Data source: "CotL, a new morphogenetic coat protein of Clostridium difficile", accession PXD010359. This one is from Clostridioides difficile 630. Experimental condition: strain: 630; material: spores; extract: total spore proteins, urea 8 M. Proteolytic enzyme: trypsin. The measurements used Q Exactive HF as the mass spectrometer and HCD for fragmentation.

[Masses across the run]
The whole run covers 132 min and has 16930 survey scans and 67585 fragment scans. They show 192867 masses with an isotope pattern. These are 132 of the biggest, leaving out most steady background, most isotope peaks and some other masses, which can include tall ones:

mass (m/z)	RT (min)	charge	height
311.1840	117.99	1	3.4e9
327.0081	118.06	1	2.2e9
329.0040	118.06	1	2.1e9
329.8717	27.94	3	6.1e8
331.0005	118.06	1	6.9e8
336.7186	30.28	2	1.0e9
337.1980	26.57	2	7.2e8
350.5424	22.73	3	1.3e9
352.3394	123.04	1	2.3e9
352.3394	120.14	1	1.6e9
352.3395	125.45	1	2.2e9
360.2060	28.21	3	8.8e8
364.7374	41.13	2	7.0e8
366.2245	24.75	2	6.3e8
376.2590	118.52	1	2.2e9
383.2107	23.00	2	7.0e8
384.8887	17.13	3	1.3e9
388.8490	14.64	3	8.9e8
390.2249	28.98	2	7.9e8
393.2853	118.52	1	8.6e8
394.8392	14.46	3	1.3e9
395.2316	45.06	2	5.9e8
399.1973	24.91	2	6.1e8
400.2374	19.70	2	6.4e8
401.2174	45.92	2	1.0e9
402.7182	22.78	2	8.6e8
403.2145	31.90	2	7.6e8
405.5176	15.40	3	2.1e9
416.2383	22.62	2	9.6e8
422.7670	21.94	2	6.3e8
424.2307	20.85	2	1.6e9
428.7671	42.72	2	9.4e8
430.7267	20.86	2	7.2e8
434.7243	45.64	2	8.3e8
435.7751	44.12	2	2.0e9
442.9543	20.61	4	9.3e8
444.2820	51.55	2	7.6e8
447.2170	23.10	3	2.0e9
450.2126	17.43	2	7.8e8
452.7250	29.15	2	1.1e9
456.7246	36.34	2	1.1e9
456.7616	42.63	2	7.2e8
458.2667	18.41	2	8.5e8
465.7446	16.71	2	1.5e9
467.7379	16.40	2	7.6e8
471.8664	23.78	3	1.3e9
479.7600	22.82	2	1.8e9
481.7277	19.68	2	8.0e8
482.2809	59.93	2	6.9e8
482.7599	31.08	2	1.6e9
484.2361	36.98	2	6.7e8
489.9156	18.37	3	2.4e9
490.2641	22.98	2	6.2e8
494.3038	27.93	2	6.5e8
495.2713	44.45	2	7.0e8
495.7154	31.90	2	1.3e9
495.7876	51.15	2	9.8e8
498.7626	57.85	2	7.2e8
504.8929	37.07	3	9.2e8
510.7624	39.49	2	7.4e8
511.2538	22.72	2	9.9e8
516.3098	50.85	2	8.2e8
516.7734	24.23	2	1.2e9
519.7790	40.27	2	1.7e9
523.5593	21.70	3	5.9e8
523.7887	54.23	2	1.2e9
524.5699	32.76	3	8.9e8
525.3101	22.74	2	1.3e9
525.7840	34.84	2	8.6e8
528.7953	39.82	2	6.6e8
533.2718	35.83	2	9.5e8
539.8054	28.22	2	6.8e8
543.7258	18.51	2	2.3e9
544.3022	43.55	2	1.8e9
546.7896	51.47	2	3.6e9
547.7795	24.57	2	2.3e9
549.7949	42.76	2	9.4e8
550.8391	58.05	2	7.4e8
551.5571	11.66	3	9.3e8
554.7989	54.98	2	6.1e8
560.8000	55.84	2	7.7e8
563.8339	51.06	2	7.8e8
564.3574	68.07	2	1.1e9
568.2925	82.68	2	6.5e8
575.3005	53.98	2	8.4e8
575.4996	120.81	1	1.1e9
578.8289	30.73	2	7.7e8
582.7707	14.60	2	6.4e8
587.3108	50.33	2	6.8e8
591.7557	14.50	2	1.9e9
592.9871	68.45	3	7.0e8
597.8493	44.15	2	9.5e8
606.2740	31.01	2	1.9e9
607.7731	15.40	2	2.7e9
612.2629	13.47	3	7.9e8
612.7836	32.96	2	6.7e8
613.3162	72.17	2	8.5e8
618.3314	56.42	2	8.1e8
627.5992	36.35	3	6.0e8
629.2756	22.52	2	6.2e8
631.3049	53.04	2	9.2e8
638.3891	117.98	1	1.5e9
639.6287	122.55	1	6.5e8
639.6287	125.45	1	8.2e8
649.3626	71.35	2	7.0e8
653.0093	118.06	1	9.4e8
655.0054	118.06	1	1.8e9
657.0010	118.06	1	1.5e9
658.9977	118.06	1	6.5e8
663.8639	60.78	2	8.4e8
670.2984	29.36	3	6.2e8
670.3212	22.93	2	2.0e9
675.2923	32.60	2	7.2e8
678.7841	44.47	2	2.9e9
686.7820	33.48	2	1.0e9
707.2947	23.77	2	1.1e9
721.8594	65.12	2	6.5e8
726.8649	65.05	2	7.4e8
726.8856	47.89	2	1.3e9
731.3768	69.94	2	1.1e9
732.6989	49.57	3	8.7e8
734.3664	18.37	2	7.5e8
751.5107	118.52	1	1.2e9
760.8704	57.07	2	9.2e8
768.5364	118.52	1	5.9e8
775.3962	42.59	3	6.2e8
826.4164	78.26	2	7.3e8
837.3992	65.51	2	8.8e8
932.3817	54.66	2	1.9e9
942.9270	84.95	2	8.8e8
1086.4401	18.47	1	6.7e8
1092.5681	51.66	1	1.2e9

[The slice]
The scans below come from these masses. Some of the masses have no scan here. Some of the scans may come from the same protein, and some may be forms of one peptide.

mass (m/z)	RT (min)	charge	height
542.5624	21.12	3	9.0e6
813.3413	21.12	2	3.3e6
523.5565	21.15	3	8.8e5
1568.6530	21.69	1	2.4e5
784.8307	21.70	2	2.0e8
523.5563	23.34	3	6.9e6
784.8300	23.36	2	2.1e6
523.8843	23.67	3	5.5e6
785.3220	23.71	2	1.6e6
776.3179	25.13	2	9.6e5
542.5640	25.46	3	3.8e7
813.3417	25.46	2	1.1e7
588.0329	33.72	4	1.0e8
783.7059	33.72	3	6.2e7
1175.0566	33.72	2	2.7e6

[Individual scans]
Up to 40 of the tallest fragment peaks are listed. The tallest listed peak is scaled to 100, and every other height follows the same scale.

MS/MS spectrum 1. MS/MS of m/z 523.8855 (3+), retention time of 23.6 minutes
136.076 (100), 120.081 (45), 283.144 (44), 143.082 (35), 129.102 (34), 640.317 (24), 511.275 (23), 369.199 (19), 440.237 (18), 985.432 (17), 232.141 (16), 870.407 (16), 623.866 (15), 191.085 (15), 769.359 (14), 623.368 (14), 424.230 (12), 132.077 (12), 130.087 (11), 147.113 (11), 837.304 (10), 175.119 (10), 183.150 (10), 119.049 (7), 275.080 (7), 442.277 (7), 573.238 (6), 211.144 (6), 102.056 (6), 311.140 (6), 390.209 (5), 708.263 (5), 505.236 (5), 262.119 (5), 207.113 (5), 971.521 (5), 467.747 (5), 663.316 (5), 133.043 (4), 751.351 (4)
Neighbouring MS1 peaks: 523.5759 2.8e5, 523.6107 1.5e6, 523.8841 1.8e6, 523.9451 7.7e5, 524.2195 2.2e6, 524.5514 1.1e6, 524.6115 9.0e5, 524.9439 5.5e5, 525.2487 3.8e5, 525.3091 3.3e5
Fragment ions: 175.119 y(1) +R; 232.141 y(2) +G; 369.199 y(3) +H; 440.237 y(4) +A; 511.275 y(5) +A; 640.317 y(6) +E; 769.359 y(7) +Q[+0.9840]; 870.407 y(8) +T; 985.432 y(9) +D; 573.238 y(10)^2 +C[+57.0215]; 311.140 b(2) +YF; 751.351 y(7)-H2O; 283.144 a(2); 143.082 int. AA; 262.119 int. FN; 275.080 int. NC[+57.0215]; 102.056 immonium E; 120.081 immonium F; 133.043 immonium C(cam); 136.076 immonium Y
Proposed sequence: YFNC[+57.0215]DTQ[+0.9840]EAAHGR (0.99)

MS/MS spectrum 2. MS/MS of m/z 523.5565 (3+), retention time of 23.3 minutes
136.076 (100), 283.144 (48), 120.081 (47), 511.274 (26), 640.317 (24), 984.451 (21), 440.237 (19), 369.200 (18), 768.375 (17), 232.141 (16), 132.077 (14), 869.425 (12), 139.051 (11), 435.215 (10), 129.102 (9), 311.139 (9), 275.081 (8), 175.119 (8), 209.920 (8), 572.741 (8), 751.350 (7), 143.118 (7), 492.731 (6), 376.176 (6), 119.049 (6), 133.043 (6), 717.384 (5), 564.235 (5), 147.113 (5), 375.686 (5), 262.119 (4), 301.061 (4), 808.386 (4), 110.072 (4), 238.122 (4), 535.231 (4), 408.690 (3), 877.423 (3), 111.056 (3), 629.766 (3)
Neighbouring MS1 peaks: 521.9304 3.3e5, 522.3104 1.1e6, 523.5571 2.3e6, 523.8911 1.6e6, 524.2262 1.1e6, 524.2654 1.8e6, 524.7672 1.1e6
Compared with scan 1, this peptide measures about 0.99 Da lighter. Shared peaks include scan 1's b(2), y(1), y(2), y(3), y(4), y(5) and y(6). Moved by the same mass, divided by the ion's charge: that scan's y(7) to 768.375, y(8) to 869.425, y(9) to 984.451, y(10)^2 to 572.741.
Fragment ions: 175.119 y(1) +R; 232.141 y(2) +G; 369.200 y(3) +H; 440.237 y(4) +A; 511.274 y(5) +A; 640.317 y(6) +E; 768.375 y(7) +Q; 869.425 y(8) +T; 435.215 y(8)^2; 984.451 y(9) +D; 492.731 y(9)^2; 572.741 y(10)^2 +C[+57.0215]; 629.766 y(11)^2 +N; 311.139 b(2) +YF; 751.350 y(7)-NH3; 375.686 y(7)-H2O^2; 376.176 y(7)-NH3^2; 564.235 y(10)-NH3^2; 283.144 a(2); 262.119 int. FN; 275.081 int. NC[+57.0215]; 110.072 immonium H; 120.081 immonium F; 133.043 immonium C(cam); 136.076 immonium Y
Proposed sequence: YFNC[+57.0215]DTQEAAHGR (0.99)

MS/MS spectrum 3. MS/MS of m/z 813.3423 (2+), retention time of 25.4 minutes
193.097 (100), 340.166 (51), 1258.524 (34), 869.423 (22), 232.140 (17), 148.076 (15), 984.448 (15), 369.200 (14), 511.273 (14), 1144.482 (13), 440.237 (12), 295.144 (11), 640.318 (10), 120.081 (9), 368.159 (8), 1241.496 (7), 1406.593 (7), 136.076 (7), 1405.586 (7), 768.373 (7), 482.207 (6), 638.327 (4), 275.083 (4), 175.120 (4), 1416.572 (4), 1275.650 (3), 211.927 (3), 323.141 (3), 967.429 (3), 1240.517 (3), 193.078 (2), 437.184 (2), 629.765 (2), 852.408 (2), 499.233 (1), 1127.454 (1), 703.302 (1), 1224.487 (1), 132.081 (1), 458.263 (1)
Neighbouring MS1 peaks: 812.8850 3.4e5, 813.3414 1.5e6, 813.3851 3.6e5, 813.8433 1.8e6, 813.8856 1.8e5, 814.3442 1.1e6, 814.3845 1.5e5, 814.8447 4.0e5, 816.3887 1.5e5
Relative to scan 2, this peptide measures about 57.02 Da heavier. Shared peaks include that scan's y(3), y(4), y(5), y(6), y(7), y(8), y(9) and y(11)^2. Shifted by that mass: that scan's b(2) to 368.159.
Fragment ions: 175.120 y(1) +R; 232.140 y(2) +G; 369.200 y(3) +H; 440.237 y(4) +A; 511.273 y(5) +A; 640.318 y(6) +E; 768.373 y(7) +Q; 869.423 y(8) +T; 984.448 y(9) +D; 1144.482 y(10) +C[+57.0215]; 1258.524 y(11) +N; 629.765 y(11)^2; 1405.586 y(12) +F; 703.302 y(12)^2; 368.159 b(2) +[+57.0215]-YF; 482.207 b(3) +N; 852.408 y(8)-NH3; 967.429 y(9)-NH3; 1127.454 y(10)-NH3; 1240.517 y(11)-H2O; 1241.496 y(11)-NH3; 193.097 a(1); 340.166 a(2); 275.083 int. NC[+57.0215]; 120.081 immonium F; 136.076 immonium Y; 1406.593 y(12) iso1
Proposed sequence: [+57.0215]-YFNC[+57.0215]DTQEAAHGR (0.80)

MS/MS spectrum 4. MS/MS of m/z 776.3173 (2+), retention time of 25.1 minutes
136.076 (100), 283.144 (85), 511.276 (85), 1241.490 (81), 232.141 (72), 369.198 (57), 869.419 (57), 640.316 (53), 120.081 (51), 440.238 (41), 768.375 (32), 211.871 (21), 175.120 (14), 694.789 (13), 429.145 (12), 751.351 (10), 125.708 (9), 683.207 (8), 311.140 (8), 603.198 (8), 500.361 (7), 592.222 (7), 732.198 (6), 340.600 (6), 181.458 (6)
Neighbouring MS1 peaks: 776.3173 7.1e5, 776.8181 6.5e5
Compared with scan 2, the neutral mass is about 17.03 Da lighter. Recurring here: that scan's y(1), y(2), y(3), y(4), y(5), y(6), y(7) and y(8).
Fragment ions: 175.120 y(1) +R; 232.141 y(2) +G; 369.198 y(3) +H; 440.238 y(4) +A; 511.276 y(5) +A; 640.316 y(6) +E; 768.375 y(7) +Q; 869.419 y(8) +T; 1241.490 y(11) +N[-17.0265]C[+57.0215]D; 694.789 y(12)^2 +F; 311.140 b(2) +YF; 683.207 b(5) +N[-17.0265]C[+57.0215]D; 751.351 y(7)-NH3; 283.144 a(2); 120.081 immonium F; 136.076 immonium Y
Proposed sequence: YFN[-17.0265]C[+57.0215]DTQEAAHGR (0.75)

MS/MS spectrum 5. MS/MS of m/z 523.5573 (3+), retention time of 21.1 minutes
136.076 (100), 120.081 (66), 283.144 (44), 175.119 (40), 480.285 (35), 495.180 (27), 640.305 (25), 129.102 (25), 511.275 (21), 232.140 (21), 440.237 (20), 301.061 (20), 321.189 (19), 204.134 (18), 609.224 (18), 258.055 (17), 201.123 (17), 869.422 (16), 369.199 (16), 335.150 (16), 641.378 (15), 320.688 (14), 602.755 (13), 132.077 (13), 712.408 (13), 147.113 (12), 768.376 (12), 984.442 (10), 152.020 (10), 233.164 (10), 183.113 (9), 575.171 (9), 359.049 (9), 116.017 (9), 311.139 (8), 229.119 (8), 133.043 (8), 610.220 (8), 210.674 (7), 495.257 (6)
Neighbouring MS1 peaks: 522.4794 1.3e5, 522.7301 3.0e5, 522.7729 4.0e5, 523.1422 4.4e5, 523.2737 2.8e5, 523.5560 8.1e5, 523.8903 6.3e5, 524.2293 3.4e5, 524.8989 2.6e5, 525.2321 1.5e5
Same precursor as scan 2, but 2 min earlier. The peaks in common include that scan's y(1), y(2), y(3), y(4), y(5), y(7), y(8) and y(9).
Fragment ions: 175.119 y(1) +R; 232.140 y(2) +G; 369.199 y(3) +H; 440.237 y(4) +A; 511.275 y(5) +A; 768.376 y(7) +QE; 869.422 y(8) +T; 984.442 y(9) +D; 311.139 b(2) +YF; 283.144 a(2); 120.081 immonium F; 133.043 immonium C(cam); 136.076 immonium Y
Proposed sequence: YFNC[+57.0215]DTQEAAHGR (0.99)

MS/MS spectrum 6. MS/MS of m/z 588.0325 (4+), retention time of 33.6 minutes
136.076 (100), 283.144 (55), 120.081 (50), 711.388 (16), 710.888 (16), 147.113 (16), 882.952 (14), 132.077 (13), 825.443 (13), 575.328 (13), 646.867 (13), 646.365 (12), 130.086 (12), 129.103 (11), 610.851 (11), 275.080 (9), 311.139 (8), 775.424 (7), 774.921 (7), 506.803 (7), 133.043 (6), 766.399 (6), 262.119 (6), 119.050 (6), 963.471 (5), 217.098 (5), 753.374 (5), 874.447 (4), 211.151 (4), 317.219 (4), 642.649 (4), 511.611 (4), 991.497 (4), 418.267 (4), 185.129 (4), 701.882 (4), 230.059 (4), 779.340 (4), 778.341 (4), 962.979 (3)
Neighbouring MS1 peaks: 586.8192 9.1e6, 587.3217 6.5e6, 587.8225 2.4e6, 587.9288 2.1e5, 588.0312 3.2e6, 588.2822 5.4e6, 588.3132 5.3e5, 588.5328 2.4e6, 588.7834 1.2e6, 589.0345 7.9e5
Compared with scan 2, the neutral mass is about 780.45 Da heavier. The peaks in common include that scan's b(2). Moved by the same mass, divided by the ion's charge: that scan's y(8)^2 to 825.443 (y(17)^2 here), y(9)^2 to 882.952 (y(18)^2 here), y(10)^2 to 962.979 (y(19)^2 here).
Fragment ions: 147.113 y(1) +K; 317.219 y(3) +GI; 418.267 y(4) +T; 506.803 y(11)^2; 575.328 y(12)^2 +H; 610.851 y(13)^2 +A; 646.365 y(14)^2 +A; 710.888 y(15)^2 +E; 774.921 y(16)^2 +Q; 825.443 y(17)^2 +T; 882.952 y(18)^2 +D; 962.979 y(19)^2 +C[+57.0215]; 311.139 b(2) +YF; 129.103 y(1)-H2O; 130.086 y(1)-NH3; 701.882 y(15)-H2O^2; 766.399 y(16)-NH3^2; 874.447 y(18)-NH3^2; 283.144 a(2); 262.119 int. FN; 275.080 int. NC[+57.0215]; 120.081 immonium F; 133.043 immonium C(cam); 136.076 immonium Y; 646.867 y(14)^2 iso1; 711.388 y(15)^2 iso1; 775.424 y(16)^2 iso1
Proposed sequence: YFNC[+57.0215]DTQEAAHGRAPAAATGIK (0.99)

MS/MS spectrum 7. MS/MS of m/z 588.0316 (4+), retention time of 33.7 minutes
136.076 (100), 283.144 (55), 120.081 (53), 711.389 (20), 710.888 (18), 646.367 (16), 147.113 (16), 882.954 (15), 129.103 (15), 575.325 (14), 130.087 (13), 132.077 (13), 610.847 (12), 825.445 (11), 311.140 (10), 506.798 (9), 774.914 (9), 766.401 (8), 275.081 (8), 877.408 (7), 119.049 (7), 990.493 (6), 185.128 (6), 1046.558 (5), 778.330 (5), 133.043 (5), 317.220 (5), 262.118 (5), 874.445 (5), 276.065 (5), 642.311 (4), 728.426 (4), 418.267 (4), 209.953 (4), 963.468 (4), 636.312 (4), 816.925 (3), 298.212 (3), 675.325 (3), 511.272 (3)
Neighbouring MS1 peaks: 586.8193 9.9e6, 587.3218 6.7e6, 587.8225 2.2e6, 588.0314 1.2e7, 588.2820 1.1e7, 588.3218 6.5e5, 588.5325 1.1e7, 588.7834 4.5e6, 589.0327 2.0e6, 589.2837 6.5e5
Same precursor as scan 6 and at about the same time. Shared peaks include scan 6's y(11)^2, y(12)^2, y(13)^2, y(14)^2, y(15)^2, y(16)^2, y(17)^2 and y(18)^2.
Fragment ions: 147.113 y(1) +K; 317.220 y(3) +GI; 418.267 y(4) +T; 728.426 y(8); 506.798 y(11)^2 +GRA; 575.325 y(12)^2 +H; 610.847 y(13)^2 +A; 646.367 y(14)^2 +A; 710.888 y(15)^2 +E; 774.914 y(16)^2 +Q; 825.445 y(17)^2 +T; 882.954 y(18)^2 +D; 642.311 y(19)^3 +C[+57.0215]; 311.140 b(2) +YF; 129.103 y(1)-H2O; 130.087 y(1)-NH3; 766.401 y(16)-NH3^2; 816.925 y(17)-NH3^2; 874.445 y(18)-NH3^2; 283.144 a(2); 262.118 int. FN; 275.081 int. NC[+57.0215]; 276.065 int. C[+57.0215]D; 120.081 immonium F; 133.043 immonium C(cam); 136.076 immonium Y; 711.389 y(15)^2 iso1
Proposed sequence: YFNC[+57.0215]DTQEAAHGRAPAAATGIK (0.99)

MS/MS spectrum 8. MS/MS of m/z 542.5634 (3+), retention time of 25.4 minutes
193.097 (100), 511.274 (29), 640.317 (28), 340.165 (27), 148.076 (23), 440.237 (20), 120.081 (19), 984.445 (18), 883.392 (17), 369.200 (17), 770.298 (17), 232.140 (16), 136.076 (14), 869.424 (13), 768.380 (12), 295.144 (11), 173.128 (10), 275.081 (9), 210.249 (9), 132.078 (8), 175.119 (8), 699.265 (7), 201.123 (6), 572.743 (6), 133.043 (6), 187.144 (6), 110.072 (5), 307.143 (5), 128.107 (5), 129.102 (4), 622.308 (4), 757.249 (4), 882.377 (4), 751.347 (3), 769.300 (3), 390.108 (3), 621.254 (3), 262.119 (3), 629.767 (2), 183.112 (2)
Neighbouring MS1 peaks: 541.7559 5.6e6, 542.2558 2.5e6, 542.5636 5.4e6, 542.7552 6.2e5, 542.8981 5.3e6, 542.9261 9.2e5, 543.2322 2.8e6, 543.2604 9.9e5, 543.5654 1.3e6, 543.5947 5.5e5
Against scan 5, this peptide measures about 57.02 Da heavier. The peaks in common include that scan's y(1), y(2), y(3), y(4), y(5), y(7), y(8) and y(9).
Fragment ions: 175.119 y(1) +R; 232.140 y(2) +G; 369.200 y(3) +H; 440.237 y(4) +A; 511.274 y(5) +A; 640.317 y(6) +E; 768.380 y(7) +Q; 869.424 y(8) +T; 984.445 y(9) +D; 572.743 y(10)^2 +C[+57.0215]; 629.767 y(11)^2 +N; 622.308 y(6)-H2O; 751.347 y(7)-NH3; 621.254 y(11)-NH3^2; 193.097 a(1); 340.165 a(2); 262.119 int. FN; 275.081 int. NC[+57.0215]; 390.108 int. NC[+57.0215]D; 110.072 immonium H; 120.081 immonium F; 133.043 immonium C(cam); 136.076 immonium Y
Proposed sequence: [+57.0215]-YFNC[+57.0215]DTQEAAHGR (0.75)

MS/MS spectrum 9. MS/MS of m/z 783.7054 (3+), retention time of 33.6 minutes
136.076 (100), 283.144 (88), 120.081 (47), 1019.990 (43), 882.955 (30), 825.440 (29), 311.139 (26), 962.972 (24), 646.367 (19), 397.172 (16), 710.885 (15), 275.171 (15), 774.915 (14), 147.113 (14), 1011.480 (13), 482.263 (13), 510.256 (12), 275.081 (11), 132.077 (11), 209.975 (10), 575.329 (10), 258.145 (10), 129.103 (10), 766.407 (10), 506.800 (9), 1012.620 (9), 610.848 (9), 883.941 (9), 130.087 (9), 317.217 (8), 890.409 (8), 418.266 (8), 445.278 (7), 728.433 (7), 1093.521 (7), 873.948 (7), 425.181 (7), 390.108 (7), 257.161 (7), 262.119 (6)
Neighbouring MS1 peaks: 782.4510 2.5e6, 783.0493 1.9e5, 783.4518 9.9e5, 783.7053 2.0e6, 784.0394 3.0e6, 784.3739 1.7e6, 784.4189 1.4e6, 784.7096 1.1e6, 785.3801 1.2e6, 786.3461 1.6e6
Same neutral mass as scan 7, at another charge and at about the same time. The peaks in common include that scan's y(11)^2, y(12)^2, y(13)^2, y(14)^2, y(15)^2, y(16)^2, y(17)^2 and y(18)^2.
Fragment ions: 147.113 y(1) +K; 317.217 y(3) +GI; 418.266 y(4) +T; 728.433 y(8); 506.800 y(11)^2 +GRA; 575.329 y(12)^2 +H; 610.848 y(13)^2 +A; 646.367 y(14)^2 +A; 710.885 y(15)^2 +E; 774.915 y(16)^2 +Q; 825.440 y(17)^2 +T; 882.955 y(18)^2 +D; 962.972 y(19)^2 +C[+57.0215]; 1019.990 y(20)^2 +N; 1093.521 y(21)^2 +F; 311.139 b(2) +YF; 425.181 b(3) +N; 129.103 y(1)-H2O; 130.087 y(1)-NH3; 766.407 y(16)-NH3^2; 873.948 y(18)-H2O^2; 1011.480 y(20)-NH3^2; 283.144 a(2); 262.119 int. FN; 275.081 int. NC[+57.0215]; 390.108 int. NC[+57.0215]D; 120.081 immonium F; 136.076 immonium Y
Proposed sequence: YFNC[+57.0215]DTQEAAHGRAPAAATGIK (0.99)

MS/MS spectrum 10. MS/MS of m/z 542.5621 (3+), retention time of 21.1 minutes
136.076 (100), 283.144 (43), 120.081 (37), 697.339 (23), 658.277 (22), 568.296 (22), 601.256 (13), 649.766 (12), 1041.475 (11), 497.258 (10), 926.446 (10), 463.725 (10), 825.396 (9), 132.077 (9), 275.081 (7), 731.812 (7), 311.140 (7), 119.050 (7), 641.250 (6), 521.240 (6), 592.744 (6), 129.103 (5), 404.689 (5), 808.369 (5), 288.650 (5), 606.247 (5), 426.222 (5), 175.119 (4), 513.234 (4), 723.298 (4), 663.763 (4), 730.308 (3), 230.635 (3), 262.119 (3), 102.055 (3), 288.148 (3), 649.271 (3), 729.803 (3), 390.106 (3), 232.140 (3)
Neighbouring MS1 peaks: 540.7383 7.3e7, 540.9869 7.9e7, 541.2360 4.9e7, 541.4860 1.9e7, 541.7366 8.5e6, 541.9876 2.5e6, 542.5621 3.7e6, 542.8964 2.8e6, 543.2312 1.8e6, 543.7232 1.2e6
Relative to scan 5, this peptide measures about 57.01 Da heavier. The peaks in common include that scan's b(2), y(1) and y(2). Moved by the same mass: scan 5's y(3) to 426.222, y(4) to 497.258, y(5) to 568.296, y(7) to 825.396, y(8) to 926.446.
Fragment ions: 175.119 y(1) +R; 232.140 y(2) +G; 426.222 y(3) +H[+57.0215]; 497.258 y(4) +A; 568.296 y(5) +A; 697.339 y(6) +E; 825.396 y(7) +Q; 926.446 y(8) +T; 463.725 y(8)^2; 1041.475 y(9) +D; 521.240 y(9)^2; 601.256 y(10)^2 +C[+57.0215]; 658.277 y(11)^2 +N; 731.812 y(12)^2 +F; 311.140 b(2) +YF; 808.369 y(7)-NH3; 404.689 y(7)-NH3^2; 592.744 y(10)-NH3^2; 649.271 y(11)-H2O^2; 649.766 y(11)-NH3^2; 723.298 y(12)-NH3^2; 283.144 a(2); 262.119 int. FN; 275.081 int. NC[+57.0215]; 390.106 int. NC[+57.0215]D; 102.055 immonium E; 120.081 immonium F; 136.076 immonium Y
Proposed sequence: YFNC[+57.0215]DTQEAAH[+57.0215]GR (0.90)

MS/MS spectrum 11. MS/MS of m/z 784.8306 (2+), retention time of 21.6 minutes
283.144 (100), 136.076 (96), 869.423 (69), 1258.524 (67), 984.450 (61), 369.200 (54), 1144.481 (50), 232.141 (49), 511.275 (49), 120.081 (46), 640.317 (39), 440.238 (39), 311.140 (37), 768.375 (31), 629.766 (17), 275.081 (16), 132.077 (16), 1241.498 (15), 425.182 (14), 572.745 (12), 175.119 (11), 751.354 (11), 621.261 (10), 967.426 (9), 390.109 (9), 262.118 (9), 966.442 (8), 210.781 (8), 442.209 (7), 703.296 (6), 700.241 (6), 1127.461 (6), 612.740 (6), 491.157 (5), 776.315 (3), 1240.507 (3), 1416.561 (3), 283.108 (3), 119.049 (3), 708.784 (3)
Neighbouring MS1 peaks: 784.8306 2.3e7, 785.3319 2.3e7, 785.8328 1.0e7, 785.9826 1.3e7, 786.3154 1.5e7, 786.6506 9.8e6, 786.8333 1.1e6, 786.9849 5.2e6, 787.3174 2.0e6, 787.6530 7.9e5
The same neutral mass as scan 2, at another charge, but 2 min earlier. Recurring here: scan 2's y(4), y(5), y(6), y(7), y(8), y(9), y(10)^2 and y(11)^2.
Fragment ions: 175.119 y(1) +R; 232.141 y(2) +G; 369.200 y(3) +H; 440.238 y(4) +A; 511.275 y(5) +A; 640.317 y(6) +E; 768.375 y(7) +Q; 869.423 y(8) +T; 984.450 y(9) +D; 1144.481 y(10) +C[+57.0215]; 572.745 y(10)^2; 1258.524 y(11) +N; 629.766 y(11)^2; 703.296 y(12)^2 +F; 311.140 b(2) +YF; 425.182 b(3) +N; 700.241 b(5) +C[+57.0215]D; 751.354 y(7)-NH3; 966.442 y(9)-H2O; 967.426 y(9)-NH3; 1127.461 y(10)-NH3; 1240.507 y(11)-H2O; 1241.498 y(11)-NH3; 283.144 a(2); 776.315 precursor-NH3^2; 262.118 int. FN; 275.081 int. NC[+57.0215]; 390.109 int. NC[+57.0215]D; 491.157 int. NC[+57.0215]DT; 120.081 immonium F; 136.076 immonium Y
Proposed sequence: YFNC[+57.0215]DTQEAAHGR (0.99)

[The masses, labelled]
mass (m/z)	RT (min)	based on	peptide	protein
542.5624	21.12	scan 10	YFNC[+57.0215]DTQEAAH[+57.0215]GR	Ferredoxin/flavodoxin oxidoreductase,beta subunit (Q18CK7)
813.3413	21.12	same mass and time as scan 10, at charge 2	YFNC[+57.0215]DTQEAAH[+57.0215]GR	Ferredoxin/flavodoxin oxidoreductase,beta subunit (Q18CK7)
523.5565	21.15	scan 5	YFNC[+57.0215]DTQEAAHGR	Ferredoxin/flavodoxin oxidoreductase,beta subunit (Q18CK7)
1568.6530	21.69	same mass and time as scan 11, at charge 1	YFNC[+57.0215]DTQEAAHGR	Ferredoxin/flavodoxin oxidoreductase,beta subunit (Q18CK7)
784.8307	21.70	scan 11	YFNC[+57.0215]DTQEAAHGR	Ferredoxin/flavodoxin oxidoreductase,beta subunit (Q18CK7)
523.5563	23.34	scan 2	YFNC[+57.0215]DTQEAAHGR	Ferredoxin/flavodoxin oxidoreductase,beta subunit (Q18CK7)
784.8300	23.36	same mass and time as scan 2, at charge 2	YFNC[+57.0215]DTQEAAHGR	Ferredoxin/flavodoxin oxidoreductase,beta subunit (Q18CK7)
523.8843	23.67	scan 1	YFNC[+57.0215]DTQ[+0.9840]EAAHGR	Ferredoxin/flavodoxin oxidoreductase,beta subunit (Q18CK7)
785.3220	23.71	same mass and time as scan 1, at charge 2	YFNC[+57.0215]DTQ[+0.9840]EAAHGR	Ferredoxin/flavodoxin oxidoreductase,beta subunit (Q18CK7)
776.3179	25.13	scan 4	YFN[-17.0265]C[+57.0215]DTQEAAHGR (uncertain)	Ferredoxin/flavodoxin oxidoreductase,beta subunit (Q18CK7), if the peptide is right
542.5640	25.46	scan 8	[+57.0215]-YFNC[+57.0215]DTQEAAHGR (uncertain)	Ferredoxin/flavodoxin oxidoreductase,beta subunit (Q18CK7), if the peptide is right
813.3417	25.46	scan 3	[+57.0215]-YFNC[+57.0215]DTQEAAHGR (uncertain)	Ferredoxin/flavodoxin oxidoreductase,beta subunit (Q18CK7), if the peptide is right
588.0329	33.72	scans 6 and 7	YFNC[+57.0215]DTQEAAHGRAPAAATGIK	Ferredoxin/flavodoxin oxidoreductase,beta subunit (Q18CK7)
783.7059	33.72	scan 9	YFNC[+57.0215]DTQEAAHGRAPAAATGIK	Ferredoxin/flavodoxin oxidoreductase,beta subunit (Q18CK7)
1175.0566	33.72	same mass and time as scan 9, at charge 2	YFNC[+57.0215]DTQEAAHGRAPAAATGIK	Ferredoxin/flavodoxin oxidoreductase,beta subunit (Q18CK7)

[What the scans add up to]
- Scans 1, 2, 5, 6, 7, 9, 10 and 11: 2 peptides of Ferredoxin/flavodoxin oxidoreductase,beta subunit (CD630_01170, Q18CK7). These scans cover residues 59-80 of its 250 residues. Scans 3, 4 and 8 may belong here too.